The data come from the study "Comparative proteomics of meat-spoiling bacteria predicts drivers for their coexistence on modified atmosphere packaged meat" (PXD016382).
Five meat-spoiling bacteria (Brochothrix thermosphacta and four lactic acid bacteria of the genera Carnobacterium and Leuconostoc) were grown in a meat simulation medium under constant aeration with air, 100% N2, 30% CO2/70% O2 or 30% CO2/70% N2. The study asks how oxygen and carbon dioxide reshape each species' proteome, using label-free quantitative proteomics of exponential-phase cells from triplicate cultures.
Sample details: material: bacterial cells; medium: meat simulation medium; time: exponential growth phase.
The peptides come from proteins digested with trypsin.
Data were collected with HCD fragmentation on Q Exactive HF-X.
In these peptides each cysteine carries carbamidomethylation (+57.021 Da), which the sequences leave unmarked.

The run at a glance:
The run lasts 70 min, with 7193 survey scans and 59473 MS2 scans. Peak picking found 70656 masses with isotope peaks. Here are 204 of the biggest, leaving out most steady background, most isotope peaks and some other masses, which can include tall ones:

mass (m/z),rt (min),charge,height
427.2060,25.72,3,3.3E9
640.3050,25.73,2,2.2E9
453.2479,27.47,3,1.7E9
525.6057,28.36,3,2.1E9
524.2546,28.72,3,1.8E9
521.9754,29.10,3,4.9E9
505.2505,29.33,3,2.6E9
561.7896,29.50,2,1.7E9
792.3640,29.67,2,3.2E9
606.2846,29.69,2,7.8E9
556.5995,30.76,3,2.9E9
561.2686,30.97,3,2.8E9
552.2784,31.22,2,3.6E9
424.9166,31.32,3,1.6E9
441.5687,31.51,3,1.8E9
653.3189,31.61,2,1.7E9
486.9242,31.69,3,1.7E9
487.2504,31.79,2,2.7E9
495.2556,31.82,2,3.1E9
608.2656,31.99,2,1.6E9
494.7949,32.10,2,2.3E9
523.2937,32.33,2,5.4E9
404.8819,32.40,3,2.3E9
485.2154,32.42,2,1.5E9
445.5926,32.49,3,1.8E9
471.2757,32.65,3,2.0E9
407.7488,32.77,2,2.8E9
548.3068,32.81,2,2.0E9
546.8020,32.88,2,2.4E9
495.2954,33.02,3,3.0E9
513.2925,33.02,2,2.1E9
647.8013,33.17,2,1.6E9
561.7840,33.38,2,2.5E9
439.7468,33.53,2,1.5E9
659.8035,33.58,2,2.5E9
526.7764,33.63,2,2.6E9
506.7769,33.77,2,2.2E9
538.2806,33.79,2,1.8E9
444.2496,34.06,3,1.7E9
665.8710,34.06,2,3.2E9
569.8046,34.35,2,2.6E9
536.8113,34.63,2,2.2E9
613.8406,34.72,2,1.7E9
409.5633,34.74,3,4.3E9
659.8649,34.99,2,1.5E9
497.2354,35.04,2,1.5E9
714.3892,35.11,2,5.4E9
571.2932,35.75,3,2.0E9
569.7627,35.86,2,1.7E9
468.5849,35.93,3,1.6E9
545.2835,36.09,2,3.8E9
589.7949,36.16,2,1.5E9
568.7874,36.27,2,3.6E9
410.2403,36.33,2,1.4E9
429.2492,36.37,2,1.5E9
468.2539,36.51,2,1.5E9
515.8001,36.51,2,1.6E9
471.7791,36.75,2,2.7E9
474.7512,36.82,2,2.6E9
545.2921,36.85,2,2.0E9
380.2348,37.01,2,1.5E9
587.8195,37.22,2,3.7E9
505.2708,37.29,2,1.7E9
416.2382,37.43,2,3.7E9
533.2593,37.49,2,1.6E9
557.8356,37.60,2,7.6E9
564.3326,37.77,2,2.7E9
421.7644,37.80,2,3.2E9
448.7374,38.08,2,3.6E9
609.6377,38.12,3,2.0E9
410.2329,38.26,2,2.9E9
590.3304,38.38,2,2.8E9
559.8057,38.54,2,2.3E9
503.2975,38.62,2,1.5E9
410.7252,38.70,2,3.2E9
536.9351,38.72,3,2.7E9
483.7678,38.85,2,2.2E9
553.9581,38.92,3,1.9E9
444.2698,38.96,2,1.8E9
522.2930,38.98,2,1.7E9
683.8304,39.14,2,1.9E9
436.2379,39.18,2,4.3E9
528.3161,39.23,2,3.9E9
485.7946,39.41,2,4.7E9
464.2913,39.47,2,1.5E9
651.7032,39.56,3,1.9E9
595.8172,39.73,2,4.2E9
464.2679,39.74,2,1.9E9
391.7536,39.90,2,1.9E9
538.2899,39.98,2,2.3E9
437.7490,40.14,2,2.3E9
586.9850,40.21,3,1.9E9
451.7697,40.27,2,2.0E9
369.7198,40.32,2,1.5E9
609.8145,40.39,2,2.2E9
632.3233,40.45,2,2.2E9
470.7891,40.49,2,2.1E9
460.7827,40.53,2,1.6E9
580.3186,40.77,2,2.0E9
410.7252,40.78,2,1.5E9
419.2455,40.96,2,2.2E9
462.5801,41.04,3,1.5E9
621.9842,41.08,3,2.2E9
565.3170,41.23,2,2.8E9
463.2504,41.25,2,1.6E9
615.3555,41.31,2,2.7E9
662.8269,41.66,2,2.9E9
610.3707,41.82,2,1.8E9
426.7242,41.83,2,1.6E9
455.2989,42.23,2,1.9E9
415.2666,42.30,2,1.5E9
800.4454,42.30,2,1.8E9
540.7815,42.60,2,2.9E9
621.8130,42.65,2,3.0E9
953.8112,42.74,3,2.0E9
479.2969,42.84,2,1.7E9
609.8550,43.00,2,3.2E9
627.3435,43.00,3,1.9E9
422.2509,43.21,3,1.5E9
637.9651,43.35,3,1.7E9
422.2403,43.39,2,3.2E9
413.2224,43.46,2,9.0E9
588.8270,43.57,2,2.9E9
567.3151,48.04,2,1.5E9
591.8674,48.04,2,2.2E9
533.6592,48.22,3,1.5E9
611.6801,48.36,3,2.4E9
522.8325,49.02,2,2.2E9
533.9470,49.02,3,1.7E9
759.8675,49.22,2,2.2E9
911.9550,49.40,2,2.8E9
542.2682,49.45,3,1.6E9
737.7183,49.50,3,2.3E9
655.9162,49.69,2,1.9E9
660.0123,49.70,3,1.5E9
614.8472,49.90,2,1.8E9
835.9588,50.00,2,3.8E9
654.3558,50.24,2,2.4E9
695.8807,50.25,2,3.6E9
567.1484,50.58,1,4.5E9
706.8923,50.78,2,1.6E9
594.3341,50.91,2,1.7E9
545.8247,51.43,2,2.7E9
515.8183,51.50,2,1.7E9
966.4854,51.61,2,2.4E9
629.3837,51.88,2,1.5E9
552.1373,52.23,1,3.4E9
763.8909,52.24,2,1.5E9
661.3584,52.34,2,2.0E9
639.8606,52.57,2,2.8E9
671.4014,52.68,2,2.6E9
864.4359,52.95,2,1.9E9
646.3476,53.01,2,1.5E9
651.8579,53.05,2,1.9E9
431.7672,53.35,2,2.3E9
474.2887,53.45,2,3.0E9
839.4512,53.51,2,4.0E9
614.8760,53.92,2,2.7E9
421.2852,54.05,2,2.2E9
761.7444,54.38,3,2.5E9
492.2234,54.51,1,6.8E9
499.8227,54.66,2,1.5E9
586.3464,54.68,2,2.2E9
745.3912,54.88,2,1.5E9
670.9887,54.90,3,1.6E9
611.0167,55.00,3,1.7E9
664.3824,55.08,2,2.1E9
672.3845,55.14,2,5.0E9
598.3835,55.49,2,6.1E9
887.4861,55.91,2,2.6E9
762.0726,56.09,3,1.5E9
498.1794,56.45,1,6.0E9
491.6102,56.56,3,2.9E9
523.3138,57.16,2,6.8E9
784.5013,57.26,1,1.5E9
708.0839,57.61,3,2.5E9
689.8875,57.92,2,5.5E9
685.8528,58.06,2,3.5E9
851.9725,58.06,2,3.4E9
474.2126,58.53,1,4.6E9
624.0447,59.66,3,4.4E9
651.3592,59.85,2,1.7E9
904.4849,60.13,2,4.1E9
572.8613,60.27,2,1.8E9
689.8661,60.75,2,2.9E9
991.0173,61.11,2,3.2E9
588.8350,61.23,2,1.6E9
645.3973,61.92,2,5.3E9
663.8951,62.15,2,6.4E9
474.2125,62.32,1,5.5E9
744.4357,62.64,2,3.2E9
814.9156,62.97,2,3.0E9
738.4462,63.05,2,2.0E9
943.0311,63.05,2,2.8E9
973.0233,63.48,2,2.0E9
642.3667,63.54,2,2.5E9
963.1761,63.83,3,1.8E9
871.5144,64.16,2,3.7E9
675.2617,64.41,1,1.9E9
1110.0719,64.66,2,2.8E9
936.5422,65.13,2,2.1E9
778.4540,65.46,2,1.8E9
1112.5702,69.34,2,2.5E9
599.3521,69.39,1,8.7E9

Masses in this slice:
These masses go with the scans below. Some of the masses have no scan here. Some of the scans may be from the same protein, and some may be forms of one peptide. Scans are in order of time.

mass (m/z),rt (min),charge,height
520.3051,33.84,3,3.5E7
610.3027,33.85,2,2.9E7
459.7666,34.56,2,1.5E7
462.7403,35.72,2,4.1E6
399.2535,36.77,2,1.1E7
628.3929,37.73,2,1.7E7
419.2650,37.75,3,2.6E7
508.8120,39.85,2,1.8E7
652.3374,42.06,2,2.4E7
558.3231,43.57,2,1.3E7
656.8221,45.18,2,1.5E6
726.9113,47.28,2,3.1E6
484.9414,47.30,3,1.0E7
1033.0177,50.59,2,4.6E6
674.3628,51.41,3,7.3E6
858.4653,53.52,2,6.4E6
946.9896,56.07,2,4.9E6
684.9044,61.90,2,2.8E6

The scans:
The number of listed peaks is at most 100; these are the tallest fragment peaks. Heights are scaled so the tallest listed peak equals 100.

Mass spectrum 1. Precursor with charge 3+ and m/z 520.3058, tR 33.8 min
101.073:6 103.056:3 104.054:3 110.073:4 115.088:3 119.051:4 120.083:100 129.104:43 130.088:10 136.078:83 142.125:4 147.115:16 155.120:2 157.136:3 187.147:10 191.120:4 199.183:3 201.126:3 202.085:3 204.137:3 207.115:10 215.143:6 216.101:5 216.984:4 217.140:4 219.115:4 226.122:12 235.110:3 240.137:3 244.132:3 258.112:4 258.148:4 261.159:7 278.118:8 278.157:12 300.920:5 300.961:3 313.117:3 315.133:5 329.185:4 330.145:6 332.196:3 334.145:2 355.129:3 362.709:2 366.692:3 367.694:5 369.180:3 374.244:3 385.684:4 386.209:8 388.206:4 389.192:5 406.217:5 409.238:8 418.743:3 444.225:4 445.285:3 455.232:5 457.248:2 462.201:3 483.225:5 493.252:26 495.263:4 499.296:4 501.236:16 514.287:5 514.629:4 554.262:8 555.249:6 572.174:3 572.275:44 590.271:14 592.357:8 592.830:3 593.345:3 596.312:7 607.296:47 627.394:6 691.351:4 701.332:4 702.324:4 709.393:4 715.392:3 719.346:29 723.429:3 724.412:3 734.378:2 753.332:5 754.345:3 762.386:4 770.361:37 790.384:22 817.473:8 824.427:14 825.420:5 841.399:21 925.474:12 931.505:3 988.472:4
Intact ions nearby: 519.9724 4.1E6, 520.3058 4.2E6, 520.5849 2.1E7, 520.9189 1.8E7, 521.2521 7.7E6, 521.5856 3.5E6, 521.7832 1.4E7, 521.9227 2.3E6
Interpreted peaks:
147.115: y1 +K
261.159: y2 +N
374.244: y3 +I
445.285: y4 +A
592.357: y5 +F
817.473: y7 +PQ
409.238: y7^2
931.505: y8 +N
715.392: y13^2
386.209: b4
499.296: b5 +L
627.394: b6 +K
592.830: b11^2
129.104: y1-18
130.088: y1-17
244.132: y2-17
369.180: b4-17
723.429: b7-18
724.412: b7-17
362.709: b7-17^2
514.287: p-17^3
258.112: internal-GEA
101.073: imm(Q)
120.083: imm(F)
Best candidate: KGEALKNPQFAINK as its M+1 isotope - confident, 98%
Source protein: DNA topoisomerase (CKN69_12530, A0A7Z8G4C2)

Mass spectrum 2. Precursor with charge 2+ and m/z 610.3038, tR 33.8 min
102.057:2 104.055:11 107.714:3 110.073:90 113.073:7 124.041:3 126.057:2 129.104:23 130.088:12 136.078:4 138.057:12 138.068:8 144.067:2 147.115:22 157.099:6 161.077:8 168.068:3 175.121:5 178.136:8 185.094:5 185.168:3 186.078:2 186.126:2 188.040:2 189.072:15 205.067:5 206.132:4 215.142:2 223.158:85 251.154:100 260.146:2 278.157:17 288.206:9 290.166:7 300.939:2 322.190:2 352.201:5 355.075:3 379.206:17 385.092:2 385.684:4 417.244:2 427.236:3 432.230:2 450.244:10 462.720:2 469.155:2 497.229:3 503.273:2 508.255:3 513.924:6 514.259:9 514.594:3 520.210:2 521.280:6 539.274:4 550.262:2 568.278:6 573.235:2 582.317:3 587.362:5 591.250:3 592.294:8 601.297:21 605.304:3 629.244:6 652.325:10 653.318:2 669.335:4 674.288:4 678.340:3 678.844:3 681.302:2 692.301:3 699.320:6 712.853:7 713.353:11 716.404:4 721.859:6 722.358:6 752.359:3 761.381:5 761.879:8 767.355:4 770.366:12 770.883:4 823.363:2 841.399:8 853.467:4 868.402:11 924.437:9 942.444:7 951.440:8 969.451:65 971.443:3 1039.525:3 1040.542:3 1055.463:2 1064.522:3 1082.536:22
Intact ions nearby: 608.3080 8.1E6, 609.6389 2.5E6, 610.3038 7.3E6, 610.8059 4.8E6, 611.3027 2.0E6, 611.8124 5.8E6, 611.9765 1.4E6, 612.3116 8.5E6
Interpreted peaks:
147.115: y1 +K
278.157: y2 +M
379.206: y3 +T
450.244: y4 +A
521.280: y5 +A
652.325: y6 +M
767.355: y7 +D
868.402: y8 +T
969.451: y9 +T
1082.536: y10 +L
251.154: b2 +HL
352.201: b3 +T
568.278: b5 +TD
699.320: b6 +M
770.366: b7 +A
385.684: b7^2
841.399: b8 +A
942.444: b9 +T
129.104: y1-18
130.088: y1-17
260.146: y2-18
432.230: y4-18
503.273: y5-18
951.440: y9-18
1064.522: y10-18
924.437: b9-18
462.720: b9-18^2
223.158: a2
601.297: p-18^2
215.142: internal-LT
104.055: imm(M)
110.073: imm(H)
Best candidate: HLTTDMAATMK - confident, 99%
Source protein: DNA topoisomerase (CKN69_12530, A0A7Z8G4C2)

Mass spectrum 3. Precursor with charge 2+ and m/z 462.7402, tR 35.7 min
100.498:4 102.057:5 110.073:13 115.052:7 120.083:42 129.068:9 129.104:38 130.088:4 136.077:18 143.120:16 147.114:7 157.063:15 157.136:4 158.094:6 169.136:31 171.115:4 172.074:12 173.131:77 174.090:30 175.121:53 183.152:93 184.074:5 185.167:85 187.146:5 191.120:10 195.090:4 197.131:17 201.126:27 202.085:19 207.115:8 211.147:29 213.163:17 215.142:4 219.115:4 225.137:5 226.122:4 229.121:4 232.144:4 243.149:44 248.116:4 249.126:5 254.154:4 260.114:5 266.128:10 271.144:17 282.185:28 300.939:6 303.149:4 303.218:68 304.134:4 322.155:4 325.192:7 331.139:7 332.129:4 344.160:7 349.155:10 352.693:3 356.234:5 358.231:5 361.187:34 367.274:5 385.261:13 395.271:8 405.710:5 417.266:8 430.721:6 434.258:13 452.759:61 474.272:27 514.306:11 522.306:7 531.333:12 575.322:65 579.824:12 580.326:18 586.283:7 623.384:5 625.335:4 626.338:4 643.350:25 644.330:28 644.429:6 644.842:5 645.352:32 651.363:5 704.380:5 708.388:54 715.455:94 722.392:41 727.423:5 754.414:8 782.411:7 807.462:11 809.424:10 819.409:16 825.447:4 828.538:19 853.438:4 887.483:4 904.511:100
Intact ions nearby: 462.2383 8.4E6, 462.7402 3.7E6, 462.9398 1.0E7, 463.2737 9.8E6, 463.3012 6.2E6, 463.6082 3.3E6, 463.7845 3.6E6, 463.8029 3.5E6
Interpreted peaks: no ion series assigned
Best candidate: none found

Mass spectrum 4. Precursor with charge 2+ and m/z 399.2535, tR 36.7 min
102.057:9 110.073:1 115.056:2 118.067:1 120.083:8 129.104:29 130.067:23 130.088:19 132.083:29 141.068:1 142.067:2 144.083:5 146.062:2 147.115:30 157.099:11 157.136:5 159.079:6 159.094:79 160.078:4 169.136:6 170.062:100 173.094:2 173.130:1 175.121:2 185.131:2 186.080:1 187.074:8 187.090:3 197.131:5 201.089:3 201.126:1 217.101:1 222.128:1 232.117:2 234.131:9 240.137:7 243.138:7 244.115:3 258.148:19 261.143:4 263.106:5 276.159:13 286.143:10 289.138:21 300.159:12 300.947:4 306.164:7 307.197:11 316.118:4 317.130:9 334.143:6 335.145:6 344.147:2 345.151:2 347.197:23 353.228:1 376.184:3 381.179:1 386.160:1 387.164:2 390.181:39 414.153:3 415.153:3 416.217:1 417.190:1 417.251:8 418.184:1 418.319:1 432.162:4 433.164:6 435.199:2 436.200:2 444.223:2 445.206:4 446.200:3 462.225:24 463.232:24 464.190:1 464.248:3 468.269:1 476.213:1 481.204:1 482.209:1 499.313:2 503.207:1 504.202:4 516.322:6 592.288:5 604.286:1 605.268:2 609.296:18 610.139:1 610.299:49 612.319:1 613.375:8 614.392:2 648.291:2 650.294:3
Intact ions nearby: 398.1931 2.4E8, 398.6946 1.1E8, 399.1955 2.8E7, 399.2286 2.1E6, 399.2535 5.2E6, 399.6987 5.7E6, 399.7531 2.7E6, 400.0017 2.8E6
Interpreted peaks:
175.121: y1 +R
417.251: y3 +LE
516.322: y4 +V
613.375: y5 +P
185.131: b2 +LA
157.136: a2
102.057: imm(E)
Best candidate: LAPVLER - fairly confident, 90%
Source protein: Osmoprotectant ABC transporter substrate-binding protein (CKN69_10920, A0A2R8A0Q5)

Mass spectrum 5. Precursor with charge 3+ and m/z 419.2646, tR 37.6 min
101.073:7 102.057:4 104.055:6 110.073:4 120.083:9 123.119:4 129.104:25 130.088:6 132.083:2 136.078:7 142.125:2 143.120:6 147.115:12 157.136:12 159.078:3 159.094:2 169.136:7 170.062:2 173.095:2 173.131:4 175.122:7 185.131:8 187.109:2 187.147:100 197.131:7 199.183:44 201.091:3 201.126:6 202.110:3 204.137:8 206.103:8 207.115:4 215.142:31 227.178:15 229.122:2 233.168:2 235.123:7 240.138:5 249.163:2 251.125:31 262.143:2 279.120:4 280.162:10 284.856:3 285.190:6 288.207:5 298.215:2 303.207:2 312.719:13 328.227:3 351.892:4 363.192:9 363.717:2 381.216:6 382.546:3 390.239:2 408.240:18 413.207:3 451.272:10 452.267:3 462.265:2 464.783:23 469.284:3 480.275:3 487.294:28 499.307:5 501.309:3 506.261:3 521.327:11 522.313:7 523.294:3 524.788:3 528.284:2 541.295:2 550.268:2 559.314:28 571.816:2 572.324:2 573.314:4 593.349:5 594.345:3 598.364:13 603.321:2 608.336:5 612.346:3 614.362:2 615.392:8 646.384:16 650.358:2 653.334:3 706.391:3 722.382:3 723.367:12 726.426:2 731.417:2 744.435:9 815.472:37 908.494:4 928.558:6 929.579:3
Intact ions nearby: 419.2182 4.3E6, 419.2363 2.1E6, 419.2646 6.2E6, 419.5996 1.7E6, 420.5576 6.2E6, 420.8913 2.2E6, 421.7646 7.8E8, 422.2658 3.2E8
Interpreted peaks:
147.115: y1 +K
204.137: y2 +G
303.207: y3 +V
390.239: y4 +S
487.294: y5 +P
615.392: y6 +K
744.435: y7 +E
815.472: y8 +A
408.240: y8^2
928.558: y9 +I
464.783: y9^2
521.327: y10^2 +I
215.142: b2 +TL
328.227: b3 +I
129.104: y1-18
130.088: y1-17
187.109: y2-17
469.284: y5-18
598.364: y6-17
726.426: y7-18
363.717: y7-18^2
197.131: b2-18
187.147: a2
157.136: internal-IA-28
173.095: internal-AE-28
185.131: internal-IA
199.183: internal-LI-28
201.091: internal-AE
227.178: internal-LI
298.215: internal-IIA
102.057: imm(E)
Best candidate: TLIIAEKPSVGK - confident, 99%
Source protein: DNA topoisomerase (CKN69_12530, A0A7Z8G4C2)

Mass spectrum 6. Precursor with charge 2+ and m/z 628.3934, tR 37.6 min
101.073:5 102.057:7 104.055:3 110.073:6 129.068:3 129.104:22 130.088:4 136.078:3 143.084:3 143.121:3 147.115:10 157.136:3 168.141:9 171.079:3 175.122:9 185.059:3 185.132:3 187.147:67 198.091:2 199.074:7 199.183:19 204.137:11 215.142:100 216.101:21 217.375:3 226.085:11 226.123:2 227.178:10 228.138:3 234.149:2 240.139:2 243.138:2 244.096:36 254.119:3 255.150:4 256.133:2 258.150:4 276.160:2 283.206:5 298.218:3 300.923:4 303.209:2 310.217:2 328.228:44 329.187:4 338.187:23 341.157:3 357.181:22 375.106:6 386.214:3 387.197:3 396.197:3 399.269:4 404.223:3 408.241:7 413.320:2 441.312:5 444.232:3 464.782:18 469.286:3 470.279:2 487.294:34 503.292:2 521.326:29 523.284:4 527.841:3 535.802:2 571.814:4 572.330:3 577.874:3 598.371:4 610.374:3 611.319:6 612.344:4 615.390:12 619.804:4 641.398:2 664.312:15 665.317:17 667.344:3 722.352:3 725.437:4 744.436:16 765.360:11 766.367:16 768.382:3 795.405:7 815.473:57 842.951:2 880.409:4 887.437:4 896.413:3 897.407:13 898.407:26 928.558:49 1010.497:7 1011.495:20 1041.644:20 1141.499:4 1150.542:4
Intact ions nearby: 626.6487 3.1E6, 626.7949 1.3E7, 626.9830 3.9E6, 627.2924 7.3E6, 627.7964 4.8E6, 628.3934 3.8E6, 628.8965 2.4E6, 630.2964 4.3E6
Same neutral mass as scan 5, at another charge and at about the same time. Recurring here: that scan's y5, y6, y7, y8, y8^2, y9, y9^2 and y10^2.
Interpreted peaks:
147.115: y1 +K
204.137: y2 +G
303.209: y3 +V
487.294: y5 +PS
615.390: y6 +K
744.436: y7 +E
815.473: y8 +A
408.241: y8^2
928.558: y9 +I
464.782: y9^2
1041.644: y10 +I
521.326: y10^2
577.874: y11^2 +L
215.142: b2 +TL
328.228: b3 +I
441.312: b4 +I
641.398: b6 +AE
129.104: y1-18
130.088: y1-17
469.286: y5-18
310.217: b3-18
187.147: a2
413.320: a4
157.136: internal-IA-28
185.132: internal-IA
199.183: internal-LI-28
227.178: internal-LI
240.139: internal-EK-18
258.150: internal-EK
298.218: internal-IIA
329.187: internal-AEK
102.057: imm(E)
Best candidate: TLIIAEKPSVGK - confident, 99%
Source protein: DNA topoisomerase (CKN69_12530, A0A7Z8G4C2)

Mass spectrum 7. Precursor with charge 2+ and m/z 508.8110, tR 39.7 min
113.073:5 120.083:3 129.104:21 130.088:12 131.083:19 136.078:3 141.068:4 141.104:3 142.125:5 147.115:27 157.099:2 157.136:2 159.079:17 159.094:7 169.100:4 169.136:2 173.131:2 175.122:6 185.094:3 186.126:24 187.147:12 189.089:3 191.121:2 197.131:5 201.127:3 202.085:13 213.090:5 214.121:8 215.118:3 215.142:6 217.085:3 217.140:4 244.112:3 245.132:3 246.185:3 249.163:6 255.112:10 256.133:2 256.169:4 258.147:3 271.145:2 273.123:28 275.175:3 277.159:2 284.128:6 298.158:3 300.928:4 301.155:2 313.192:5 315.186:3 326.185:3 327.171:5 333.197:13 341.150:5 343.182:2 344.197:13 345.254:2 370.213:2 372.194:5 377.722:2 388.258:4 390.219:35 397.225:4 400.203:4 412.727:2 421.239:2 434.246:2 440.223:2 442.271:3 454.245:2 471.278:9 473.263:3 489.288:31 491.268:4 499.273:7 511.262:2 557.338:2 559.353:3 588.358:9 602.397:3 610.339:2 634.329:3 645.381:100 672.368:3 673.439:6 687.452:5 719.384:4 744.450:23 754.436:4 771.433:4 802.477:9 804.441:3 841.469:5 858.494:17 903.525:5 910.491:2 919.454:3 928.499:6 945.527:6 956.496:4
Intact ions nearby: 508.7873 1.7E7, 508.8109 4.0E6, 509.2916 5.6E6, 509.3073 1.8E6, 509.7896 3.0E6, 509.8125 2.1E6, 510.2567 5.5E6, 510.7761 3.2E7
Interpreted peaks:
147.115: y1 +K
275.175: y2 +Q
388.258: y3 +L
602.397: y5 +TL
673.439: y6 +A
802.477: y7 +E
903.525: y8 +T
215.142: b2 +LT
129.104: y1-18
130.088: y1-17
258.147: y2-17
197.131: b2-18
187.147: a2
Best candidate: LTEATLLQK - fairly confident, 90%
Source protein: DNA topoisomerase (CKN69_12530, A0A7Z8G4C2)
Probably co-isolated: ASNVGVVGWK (2+, m/z 508.79): b2 159.079, b3 273.123, y2 333.197, b4 372.194, y3 390.219, y4 489.288, y5 588.358, y6 645.381, y7 744.450, y8 858.494, y9 945.527

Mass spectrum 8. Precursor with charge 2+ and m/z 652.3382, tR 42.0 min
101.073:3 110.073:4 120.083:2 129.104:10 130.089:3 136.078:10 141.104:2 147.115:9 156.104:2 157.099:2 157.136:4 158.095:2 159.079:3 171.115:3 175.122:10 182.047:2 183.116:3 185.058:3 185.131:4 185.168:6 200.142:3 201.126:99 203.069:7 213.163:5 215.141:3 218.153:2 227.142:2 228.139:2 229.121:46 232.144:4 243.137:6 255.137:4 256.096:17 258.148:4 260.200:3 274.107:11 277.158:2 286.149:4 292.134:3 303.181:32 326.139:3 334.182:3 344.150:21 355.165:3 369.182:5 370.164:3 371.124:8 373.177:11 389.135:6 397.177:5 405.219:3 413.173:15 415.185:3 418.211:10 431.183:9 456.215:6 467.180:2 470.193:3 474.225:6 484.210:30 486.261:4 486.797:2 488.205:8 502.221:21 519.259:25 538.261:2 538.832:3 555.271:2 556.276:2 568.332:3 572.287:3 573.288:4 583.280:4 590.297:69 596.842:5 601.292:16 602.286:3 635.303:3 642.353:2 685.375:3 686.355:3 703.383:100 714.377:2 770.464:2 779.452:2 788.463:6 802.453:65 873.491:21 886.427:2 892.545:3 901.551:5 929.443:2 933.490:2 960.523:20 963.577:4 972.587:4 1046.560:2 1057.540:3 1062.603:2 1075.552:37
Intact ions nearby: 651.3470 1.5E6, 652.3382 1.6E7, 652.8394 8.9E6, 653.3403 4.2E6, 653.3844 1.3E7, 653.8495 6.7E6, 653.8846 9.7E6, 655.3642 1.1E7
Interpreted peaks:
175.122: y1 +R
232.144: y2 +G
303.181: y3 +A
418.211: y4 +D
519.259: y5 +T
590.297: y6 +A
703.383: y7 +I
802.453: y8 +V
873.491: y9 +A
960.523: y10 +S
1075.552: y11 +D
229.121: b2 +DI
344.150: b3 +D
431.183: b4 +S
502.221: b5 +A
601.292: b6 +V
714.377: b7 +I
158.095: y1-17
572.287: y6-18
685.375: y7-18
686.355: y7-17
1057.540: y11-18
326.139: b3-18
413.173: b4-18
484.210: b5-18
583.280: b6-18
201.126: a2
474.225: a5
157.136: internal-IA-28
159.079: internal-SA
171.115: internal-AV
185.058: internal-DS-18
185.131: internal-IA
185.168: internal-VI-28
203.069: internal-DS
213.163: internal-VI
256.096: internal-DSA-18
258.148: internal-SAV
274.107: internal-DSA
373.177: internal-DSAV
Best candidate: DIDSAVIATDAGR - confident, 99%
Source protein: DNA topoisomerase (CKN69_12530, A0A7Z8G4C2)

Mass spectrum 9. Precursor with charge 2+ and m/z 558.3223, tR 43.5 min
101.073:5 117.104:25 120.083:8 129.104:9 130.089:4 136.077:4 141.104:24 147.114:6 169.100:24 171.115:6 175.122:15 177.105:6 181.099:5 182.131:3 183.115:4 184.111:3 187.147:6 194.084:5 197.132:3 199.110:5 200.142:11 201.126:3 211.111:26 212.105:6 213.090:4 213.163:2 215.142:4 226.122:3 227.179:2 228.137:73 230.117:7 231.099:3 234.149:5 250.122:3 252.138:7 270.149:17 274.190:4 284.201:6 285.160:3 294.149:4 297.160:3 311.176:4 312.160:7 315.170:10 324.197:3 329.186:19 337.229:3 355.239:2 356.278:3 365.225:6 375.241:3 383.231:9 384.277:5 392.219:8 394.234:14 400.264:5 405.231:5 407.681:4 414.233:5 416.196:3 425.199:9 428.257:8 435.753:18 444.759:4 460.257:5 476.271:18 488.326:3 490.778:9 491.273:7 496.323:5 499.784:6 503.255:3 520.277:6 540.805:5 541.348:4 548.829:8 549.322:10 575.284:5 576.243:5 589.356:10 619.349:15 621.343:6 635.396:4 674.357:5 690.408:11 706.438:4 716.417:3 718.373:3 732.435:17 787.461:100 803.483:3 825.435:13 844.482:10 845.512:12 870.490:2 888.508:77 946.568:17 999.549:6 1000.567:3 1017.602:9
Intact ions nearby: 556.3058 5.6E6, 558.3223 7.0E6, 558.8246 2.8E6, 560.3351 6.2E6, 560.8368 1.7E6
Interpreted peaks:
175.122: y1 +R
274.190: y2 +V
405.231: y3 +M
476.271: y4 +A
589.356: y5 +L
690.408: y6 +T
787.461: y7 +P
394.234: y7^2
888.508: y8 +T
444.759: y8^2
228.137: b2 +VQ
329.186: b3 +T
435.753: y8-18^2
999.549: y9-17
499.784: y9-18^2
211.111: b2-17
311.176: b3-18
312.160: b3-17
825.435: b8-17
200.142: a2
549.322: p-18^2
171.115: internal-TP-28
181.099: internal-TP-18
187.147: internal-TL-28
197.132: internal-TL-18
199.110: internal-TP
212.105: internal-QT-18
215.142: internal-TL
230.117: internal-QT
101.073: imm(Q)
Best candidate: VQTPTLAMVR - confident, 99%
Source protein: DNA topoisomerase (CKN69_12530, A0A7Z8G4C2)

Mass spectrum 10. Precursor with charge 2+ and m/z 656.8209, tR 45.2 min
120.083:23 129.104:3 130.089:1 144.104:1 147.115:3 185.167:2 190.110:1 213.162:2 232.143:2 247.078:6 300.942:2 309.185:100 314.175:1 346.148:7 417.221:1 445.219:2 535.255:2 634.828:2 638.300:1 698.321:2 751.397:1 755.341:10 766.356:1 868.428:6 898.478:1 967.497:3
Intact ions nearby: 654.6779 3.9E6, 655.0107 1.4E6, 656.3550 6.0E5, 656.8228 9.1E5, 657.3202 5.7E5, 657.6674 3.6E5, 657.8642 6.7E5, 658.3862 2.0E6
Interpreted peaks:
232.143: y2 +GR
535.255: y5 +STD
698.321: y6 +Y
755.341: y7 +G
868.428: y8 +L
967.497: y9 +V
247.078: b2 +MD
346.148: b3 +V
445.219: b4 +V
417.221: a4
314.175: internal-DVV
Best candidate: MDVVLGYSTDGR - confident, 99%
Source protein: Osmoprotectant ABC transporter substrate-binding protein (CKN69_10920, A0A2R8A0Q5)

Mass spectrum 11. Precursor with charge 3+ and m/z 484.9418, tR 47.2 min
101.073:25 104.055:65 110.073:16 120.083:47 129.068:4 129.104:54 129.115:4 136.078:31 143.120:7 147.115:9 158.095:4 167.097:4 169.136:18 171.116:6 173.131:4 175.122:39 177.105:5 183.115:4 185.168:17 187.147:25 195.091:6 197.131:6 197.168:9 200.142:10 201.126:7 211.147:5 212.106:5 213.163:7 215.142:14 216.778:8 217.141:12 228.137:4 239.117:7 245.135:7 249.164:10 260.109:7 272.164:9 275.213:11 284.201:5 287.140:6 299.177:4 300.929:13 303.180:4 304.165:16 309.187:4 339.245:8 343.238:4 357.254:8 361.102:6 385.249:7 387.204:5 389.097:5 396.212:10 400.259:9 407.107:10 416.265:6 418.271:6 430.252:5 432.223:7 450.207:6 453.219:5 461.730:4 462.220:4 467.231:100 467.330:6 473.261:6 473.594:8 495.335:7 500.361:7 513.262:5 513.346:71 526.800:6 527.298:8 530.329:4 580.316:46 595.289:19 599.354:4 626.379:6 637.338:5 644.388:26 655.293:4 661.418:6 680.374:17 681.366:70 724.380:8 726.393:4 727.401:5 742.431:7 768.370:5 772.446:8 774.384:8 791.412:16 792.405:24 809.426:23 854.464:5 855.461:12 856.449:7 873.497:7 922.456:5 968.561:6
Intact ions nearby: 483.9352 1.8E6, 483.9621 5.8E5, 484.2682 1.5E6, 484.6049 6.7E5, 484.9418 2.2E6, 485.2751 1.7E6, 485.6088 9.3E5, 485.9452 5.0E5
Interpreted peaks:
175.122: y1 +R
304.165: y2 +E
467.231: y3 +Y
580.316: y4 +L
681.366: y5 +T
809.426: y6 +Q
343.238: b3 +KTL
400.259: b4 +G
513.346: b5 +L
644.388: b6 +M
772.446: b7 +Q
873.497: b8 +T
158.095: y1-17
287.140: y2-17
450.207: y3-17
791.412: y6-18
792.405: y6-17
396.212: y6-18^2
922.456: y7-18
461.730: y7-18^2
462.220: y7-17^2
495.335: b5-18
626.379: b6-18
143.120: internal-LG-28
171.116: internal-LG
187.147: internal-TL-28
197.131: internal-TL-18
215.142: internal-TL
217.141: internal-LM-28
245.135: internal-LM
260.109: internal-MQ
272.164: internal-TLG
284.201: internal-LGL
385.249: internal-TLGL
101.073: imm(Q)
104.055: imm(M)
129.115: imm(R)
136.078: imm(Y)
Best candidate: KTLGLMQTLYER - confident, 99%
Source protein: DNA topoisomerase (CKN69_12530, A0A7Z8G4C2)

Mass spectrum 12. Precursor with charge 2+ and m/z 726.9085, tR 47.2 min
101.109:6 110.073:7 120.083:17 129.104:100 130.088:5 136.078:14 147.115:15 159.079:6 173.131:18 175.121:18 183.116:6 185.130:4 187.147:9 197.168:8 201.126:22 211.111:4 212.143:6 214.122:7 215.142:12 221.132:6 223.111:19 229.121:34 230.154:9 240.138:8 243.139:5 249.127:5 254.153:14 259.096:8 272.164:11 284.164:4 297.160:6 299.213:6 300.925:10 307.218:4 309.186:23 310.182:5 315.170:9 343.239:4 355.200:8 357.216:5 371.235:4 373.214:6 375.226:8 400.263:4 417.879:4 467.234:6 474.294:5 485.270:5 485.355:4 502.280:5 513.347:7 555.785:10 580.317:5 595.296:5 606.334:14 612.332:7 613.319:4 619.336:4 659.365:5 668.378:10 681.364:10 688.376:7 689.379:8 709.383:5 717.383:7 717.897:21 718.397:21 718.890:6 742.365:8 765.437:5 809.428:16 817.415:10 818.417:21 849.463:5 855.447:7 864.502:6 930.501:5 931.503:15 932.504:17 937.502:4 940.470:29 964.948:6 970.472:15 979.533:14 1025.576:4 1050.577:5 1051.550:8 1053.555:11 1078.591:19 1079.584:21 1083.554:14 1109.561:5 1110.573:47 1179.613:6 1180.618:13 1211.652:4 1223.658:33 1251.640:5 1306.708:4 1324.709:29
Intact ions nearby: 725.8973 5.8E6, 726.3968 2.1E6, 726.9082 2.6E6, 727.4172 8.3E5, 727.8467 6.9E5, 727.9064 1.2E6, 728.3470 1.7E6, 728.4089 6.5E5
The same neutral mass as scan 11, in a different charge state and at about the same time. The peaks in common include that scan's b3, b4, b5, y1, y3, y4, y5 and y6.
Interpreted peaks:
175.121: y1 +R
467.234: y3 +YE
580.317: y4 +L
681.364: y5 +T
809.428: y6 +Q
940.470: y7 +M
1053.555: y8 +L
1110.573: y9 +G
555.785: y9^2
1223.658: y10 +L
612.332: y10^2
1324.709: y11 +T
230.154: b2 +KT
343.239: b3 +L
400.263: b4 +G
513.347: b5 +L
1306.708: y11-18
212.143: b2-18
101.109: a1
485.355: a5
717.897: p-18^2
718.397: p-17^2
254.153: internal-TLG-18
272.164: internal-TLG
136.078: imm(Y)
Best candidate: KTLGLMQTLYER - confident, 99%
Source protein: DNA topoisomerase (CKN69_12530, A0A7Z8G4C2)

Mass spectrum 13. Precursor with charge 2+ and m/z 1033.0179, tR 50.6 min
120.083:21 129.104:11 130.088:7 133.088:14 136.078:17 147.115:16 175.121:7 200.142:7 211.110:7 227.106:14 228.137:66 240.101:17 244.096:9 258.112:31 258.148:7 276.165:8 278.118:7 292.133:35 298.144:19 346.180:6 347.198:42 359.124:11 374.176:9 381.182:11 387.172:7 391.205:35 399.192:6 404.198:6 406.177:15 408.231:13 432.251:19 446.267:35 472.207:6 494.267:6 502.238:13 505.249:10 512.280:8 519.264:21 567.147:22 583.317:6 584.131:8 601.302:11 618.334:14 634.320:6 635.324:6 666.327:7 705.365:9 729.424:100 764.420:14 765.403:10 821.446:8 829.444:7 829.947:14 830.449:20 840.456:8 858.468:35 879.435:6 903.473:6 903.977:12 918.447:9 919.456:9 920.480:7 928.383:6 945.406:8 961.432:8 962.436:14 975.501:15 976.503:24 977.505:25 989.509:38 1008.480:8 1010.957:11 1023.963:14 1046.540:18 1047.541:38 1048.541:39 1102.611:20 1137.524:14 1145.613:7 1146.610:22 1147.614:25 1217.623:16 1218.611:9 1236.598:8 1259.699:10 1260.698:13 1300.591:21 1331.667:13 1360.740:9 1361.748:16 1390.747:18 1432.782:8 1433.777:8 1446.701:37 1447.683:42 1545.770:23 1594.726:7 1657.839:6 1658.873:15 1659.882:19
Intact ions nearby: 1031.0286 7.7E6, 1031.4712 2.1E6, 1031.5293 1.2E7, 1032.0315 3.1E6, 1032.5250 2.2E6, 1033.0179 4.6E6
Interpreted peaks:
147.115: y1 +K
347.198: y3 +AE
446.267: y4 +V
729.424: y7 +PSV
858.468: y8 +E
989.509: y9 +M
1217.623: y11 +DL
1331.667: y12 +N
1446.701: y13 +D
1545.770: y14 +V
228.137: b2 +LN
391.205: b3 +Y
519.264: b4 +Q
618.334: b5 +V
962.436: b8 +DND
129.104: y1-18
130.088: y1-17
258.148: y2-18
840.456: y8-18
211.110: b2-17
374.176: b3-17
502.238: b4-17
601.302: b5-17
945.406: b8-17
200.142: a2
406.177: internal-NYQ
505.249: internal-NYQV
583.317: internal-PSVVAE
136.078: imm(Y)
Best candidate: LNYQVDNDLMEPSVVAEK as its M+1 isotope - confident, 99%
Source protein: Osmoprotectant ABC transporter substrate-binding protein (CKN69_10920, A0A2R8A0Q5)

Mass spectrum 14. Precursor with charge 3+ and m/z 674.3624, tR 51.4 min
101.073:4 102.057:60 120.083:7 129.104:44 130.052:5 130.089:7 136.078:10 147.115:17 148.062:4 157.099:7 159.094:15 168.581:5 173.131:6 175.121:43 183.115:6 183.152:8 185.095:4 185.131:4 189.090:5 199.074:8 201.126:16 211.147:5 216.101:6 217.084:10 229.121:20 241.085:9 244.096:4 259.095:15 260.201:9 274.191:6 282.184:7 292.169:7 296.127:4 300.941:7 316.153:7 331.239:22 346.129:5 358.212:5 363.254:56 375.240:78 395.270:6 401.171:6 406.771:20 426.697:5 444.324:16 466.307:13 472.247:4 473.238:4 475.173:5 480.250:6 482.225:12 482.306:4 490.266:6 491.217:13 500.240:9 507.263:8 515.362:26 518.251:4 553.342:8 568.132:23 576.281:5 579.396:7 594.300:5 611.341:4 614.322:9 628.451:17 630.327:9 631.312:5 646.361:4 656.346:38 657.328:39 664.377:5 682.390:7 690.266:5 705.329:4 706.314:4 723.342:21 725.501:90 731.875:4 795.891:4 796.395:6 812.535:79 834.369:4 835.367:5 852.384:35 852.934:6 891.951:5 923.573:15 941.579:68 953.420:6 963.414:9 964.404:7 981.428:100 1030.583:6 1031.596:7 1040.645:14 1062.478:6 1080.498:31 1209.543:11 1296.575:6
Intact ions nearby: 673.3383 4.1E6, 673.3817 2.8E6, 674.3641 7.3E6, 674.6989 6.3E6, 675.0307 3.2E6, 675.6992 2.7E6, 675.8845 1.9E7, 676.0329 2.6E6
Interpreted peaks:
147.115: y1 +K
260.201: y2 +L
331.239: y3 +A
444.324: y4 +L
515.362: y5 +A
628.451: y6 +L
725.501: y7 +P
363.254: y7^2
812.535: y8 +S
406.771: y8^2
941.579: y9 +E
1040.645: y10 +V
292.169: b2 +KY
507.263: b4 +SQ
594.300: b5 +S
723.342: b6 +E
852.384: b7 +E
426.697: b7^2
981.428: b8 +E
491.217: b8^2
1080.498: b9 +V
1209.543: b10 +E
1296.575: b11 +S
129.104: y1-18
130.089: y1-17
923.573: y9-18
576.281: b5-18
705.329: b6-18
706.314: b6-17
834.369: b7-18
963.414: b8-18
964.404: b8-17
1062.478: b9-18
157.099: internal-SP-28
183.152: internal-PL-28
185.095: internal-SP
185.131: internal-LA
189.090: internal-SE-28
199.074: internal-SE-18
201.126: internal-EV-28
211.147: internal-PL
216.101: internal-SQ
217.084: internal-SE
229.121: internal-EV
241.085: internal-EE-18
259.095: internal-EE
282.184: internal-PLA
316.153: internal-VES
346.129: internal-SEE
395.270: internal-PLAL
466.307: internal-PLALA
475.173: internal-SEEE
579.396: internal-PLALAL
101.073: imm(Q)
102.057: imm(E)
136.078: imm(Y)
Best candidate: KYSQSEEEVESPLALALK - confident, 99%
Source protein: DNA topoisomerase (CKN69_12530, A0A7Z8G4C2)

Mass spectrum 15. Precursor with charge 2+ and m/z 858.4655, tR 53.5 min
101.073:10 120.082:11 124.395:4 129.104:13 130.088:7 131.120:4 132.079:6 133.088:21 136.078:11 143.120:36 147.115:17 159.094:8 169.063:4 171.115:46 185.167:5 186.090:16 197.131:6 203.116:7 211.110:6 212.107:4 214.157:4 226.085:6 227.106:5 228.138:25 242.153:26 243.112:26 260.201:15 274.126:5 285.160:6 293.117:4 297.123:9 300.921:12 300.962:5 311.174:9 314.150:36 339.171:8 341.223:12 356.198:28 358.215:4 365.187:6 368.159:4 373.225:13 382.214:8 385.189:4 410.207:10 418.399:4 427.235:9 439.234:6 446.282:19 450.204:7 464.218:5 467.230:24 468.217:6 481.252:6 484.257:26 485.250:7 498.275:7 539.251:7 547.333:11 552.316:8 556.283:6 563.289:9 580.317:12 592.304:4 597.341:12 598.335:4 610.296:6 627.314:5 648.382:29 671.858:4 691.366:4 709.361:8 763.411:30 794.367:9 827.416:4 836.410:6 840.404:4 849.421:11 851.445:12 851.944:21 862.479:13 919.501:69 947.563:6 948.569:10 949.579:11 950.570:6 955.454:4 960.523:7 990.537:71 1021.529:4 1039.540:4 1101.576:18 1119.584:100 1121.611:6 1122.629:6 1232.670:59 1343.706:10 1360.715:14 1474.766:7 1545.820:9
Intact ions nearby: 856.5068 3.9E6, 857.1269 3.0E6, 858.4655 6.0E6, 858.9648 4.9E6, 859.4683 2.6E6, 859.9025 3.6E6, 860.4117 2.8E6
Interpreted peaks:
147.115: y1 +K
260.201: y2 +L
446.282: y3 +W
547.333: y4 +T
648.382: y5 +T
763.411: y6 +D
862.479: y7 +V
919.501: y8 +G
990.537: y9 +A
1119.584: y10 +E
1232.670: y11 +L
1474.766: y13 +NQ
1545.820: y14 +A
171.115: b2 +AV
242.153: b3 +A
356.198: b4 +N
484.257: b5 +Q
597.341: b6 +L
129.104: y1-18
130.088: y1-17
1101.576: y10-18
1343.706: y12-17
671.858: y12-18^2
339.171: b4-17
467.230: b5-17
580.317: b6-17
709.361: b7-17
143.120: a2
214.157: a3
186.090: internal-AN
228.138: internal-AGV
243.112: internal-NQ
285.160: internal-VAN
314.150: internal-ANQ
427.235: internal-ANQL
101.073: imm(Q)
159.094: imm(W)
Best candidate: AVANQLEAGVDTTWLK - confident, 99%
Source protein: Osmoprotectant ABC transporter substrate-binding protein (CKN69_10920, A0A2R8A0Q5)

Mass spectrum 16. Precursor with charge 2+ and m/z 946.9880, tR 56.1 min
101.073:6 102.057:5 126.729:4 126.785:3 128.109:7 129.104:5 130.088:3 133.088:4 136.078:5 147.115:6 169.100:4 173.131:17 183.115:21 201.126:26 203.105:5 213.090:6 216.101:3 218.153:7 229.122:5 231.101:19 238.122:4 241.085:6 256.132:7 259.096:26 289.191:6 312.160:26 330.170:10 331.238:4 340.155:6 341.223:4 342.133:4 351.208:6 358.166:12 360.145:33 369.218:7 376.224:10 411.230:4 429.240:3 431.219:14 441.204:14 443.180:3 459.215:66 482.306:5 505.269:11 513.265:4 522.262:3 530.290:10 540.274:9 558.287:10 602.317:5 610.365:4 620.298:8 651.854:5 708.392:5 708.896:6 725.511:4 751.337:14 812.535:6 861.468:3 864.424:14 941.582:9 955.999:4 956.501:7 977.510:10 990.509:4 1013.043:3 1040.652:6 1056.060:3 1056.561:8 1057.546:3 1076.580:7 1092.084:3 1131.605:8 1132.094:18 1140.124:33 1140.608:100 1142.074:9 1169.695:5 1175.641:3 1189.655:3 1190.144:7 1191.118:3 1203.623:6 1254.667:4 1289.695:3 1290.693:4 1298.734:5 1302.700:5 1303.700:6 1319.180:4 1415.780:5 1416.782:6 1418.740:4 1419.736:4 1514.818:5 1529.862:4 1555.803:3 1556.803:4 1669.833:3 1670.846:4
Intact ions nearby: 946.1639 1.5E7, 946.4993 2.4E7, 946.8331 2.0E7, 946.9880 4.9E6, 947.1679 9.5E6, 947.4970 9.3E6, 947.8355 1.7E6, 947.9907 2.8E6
Compared with scan 14, the neutral mass is about 128.10 Da lighter. Shared peaks include scan 14's y1, y3, y8, y9 and y10.
Interpreted peaks:
147.115: y1 +K
331.238: y3 +AL
812.535: y8
941.582: y9 +E
1040.652: y10 +V
1169.695: y11 +E
1298.734: y12 +E
1514.818: y14 +SE
129.104: y1-18
130.088: y1-17
101.073: imm(Q)
102.057: imm(E)
136.078: imm(Y)
Best candidate: YSQSEEEVESPLALALK - fairly confident, 90%
Source protein: DNA topoisomerase (CKN69_12530, A0A7Z8G4C2)
Probably co-isolated: VTEEVPASILQNHENVVIIMDESAAK (3+, m/z 946.16): b2 201.126, y2 218.153, y3 289.191, b3 330.170, y4 376.224, b4 459.215, y5 505.269, b5 558.287, y6 620.298, y7 751.337, y8 864.424, y9 977.510, y10 1076.580, y12 1289.695, b13 1418.740, y14 1555.803

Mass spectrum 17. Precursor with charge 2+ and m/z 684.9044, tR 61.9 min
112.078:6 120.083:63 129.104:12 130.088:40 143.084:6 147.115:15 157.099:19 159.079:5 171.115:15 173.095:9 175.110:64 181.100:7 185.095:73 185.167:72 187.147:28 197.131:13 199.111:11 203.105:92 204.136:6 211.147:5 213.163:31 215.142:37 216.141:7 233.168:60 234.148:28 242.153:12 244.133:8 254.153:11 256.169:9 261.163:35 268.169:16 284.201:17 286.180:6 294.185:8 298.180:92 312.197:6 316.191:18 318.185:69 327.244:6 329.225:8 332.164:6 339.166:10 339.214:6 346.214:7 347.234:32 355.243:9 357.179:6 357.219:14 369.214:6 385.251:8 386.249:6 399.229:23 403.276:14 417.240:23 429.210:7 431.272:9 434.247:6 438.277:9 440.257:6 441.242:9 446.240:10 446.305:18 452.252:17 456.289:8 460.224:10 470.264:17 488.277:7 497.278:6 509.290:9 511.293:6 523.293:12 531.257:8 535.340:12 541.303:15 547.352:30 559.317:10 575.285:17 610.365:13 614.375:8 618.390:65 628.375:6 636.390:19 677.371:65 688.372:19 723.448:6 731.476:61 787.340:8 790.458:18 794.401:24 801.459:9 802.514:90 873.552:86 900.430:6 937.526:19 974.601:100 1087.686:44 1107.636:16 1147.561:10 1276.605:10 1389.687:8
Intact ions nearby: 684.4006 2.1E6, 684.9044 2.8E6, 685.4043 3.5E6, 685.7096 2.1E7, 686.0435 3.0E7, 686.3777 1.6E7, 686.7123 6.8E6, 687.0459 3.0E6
Interpreted peaks:
147.115: y1 +K
346.214: y3 +QA
677.371: y6 +PAY
790.458: y7 +L
937.526: y8 +F
1107.636: y10 +GL
261.163: b2 +FL
318.185: b3 +G
431.272: b4 +L
129.104: y1-18
130.088: y1-17
233.168: a2
403.276: a4
120.083: imm(F)
Best candidate: FLGLFLPAYQAK as its M+1 isotope - confident, 99%
Source protein: DNA topoisomerase (CKN69_12530, A0A7Z8G4C2)

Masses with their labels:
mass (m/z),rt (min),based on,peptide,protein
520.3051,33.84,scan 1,KGEALKNPQFAINK as its M+1 isotope,DNA topoisomerase (A0A7Z8G4C2)
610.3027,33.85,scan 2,HLTTDMAATMK,DNA topoisomerase (A0A7Z8G4C2)
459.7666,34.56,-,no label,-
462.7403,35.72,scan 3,no label,-
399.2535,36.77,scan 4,LAPVLER,Osmoprotectant ABC transporter substrate-binding protein (A0A2R8A0Q5)
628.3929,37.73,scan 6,TLIIAEKPSVGK,DNA topoisomerase (A0A7Z8G4C2)
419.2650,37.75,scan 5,TLIIAEKPSVGK,DNA topoisomerase (A0A7Z8G4C2)
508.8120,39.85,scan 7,LTEATLLQK,DNA topoisomerase (A0A7Z8G4C2)
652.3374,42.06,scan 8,DIDSAVIATDAGR,DNA topoisomerase (A0A7Z8G4C2)
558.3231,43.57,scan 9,VQTPTLAMVR,DNA topoisomerase (A0A7Z8G4C2)
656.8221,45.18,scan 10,MDVVLGYSTDGR,Osmoprotectant ABC transporter substrate-binding protein (A0A2R8A0Q5)
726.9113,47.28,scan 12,KTLGLMQTLYER,DNA topoisomerase (A0A7Z8G4C2)
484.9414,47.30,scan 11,KTLGLMQTLYER,DNA topoisomerase (A0A7Z8G4C2)
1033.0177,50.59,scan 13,LNYQVDNDLMEPSVVAEK as its M+1 isotope,Osmoprotectant ABC transporter substrate-binding protein (A0A2R8A0Q5)
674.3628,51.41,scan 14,KYSQSEEEVESPLALALK,DNA topoisomerase (A0A7Z8G4C2)
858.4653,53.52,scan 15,AVANQLEAGVDTTWLK,Osmoprotectant ABC transporter substrate-binding protein (A0A2R8A0Q5)
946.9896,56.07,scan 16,YSQSEEEVESPLALALK,DNA topoisomerase (A0A7Z8G4C2)
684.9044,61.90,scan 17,FLGLFLPAYQAK as its M+1 isotope,DNA topoisomerase (A0A7Z8G4C2)

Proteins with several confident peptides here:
- Scans 1, 2, 5, 6, 7, 8, 9, 11, 12, 14, 16 and 17: 10 peptides of DNA topoisomerase (CKN69_12530, A0A7Z8G4C2). These scans cover residues 3-14, 95-107, 190-199, 290-301, 314-324, 392-403, 442-455, 464-472 and 667-684 of its 691 residues.
- Scans 4, 10, 13 and 15: 4 peptides of Osmoprotectant ABC transporter substrate-binding protein (CKN69_10920, A0A2R8A0Q5). These scans cover residues 160-175, 212-223, 259-265 and 278-295 of its 304 residues.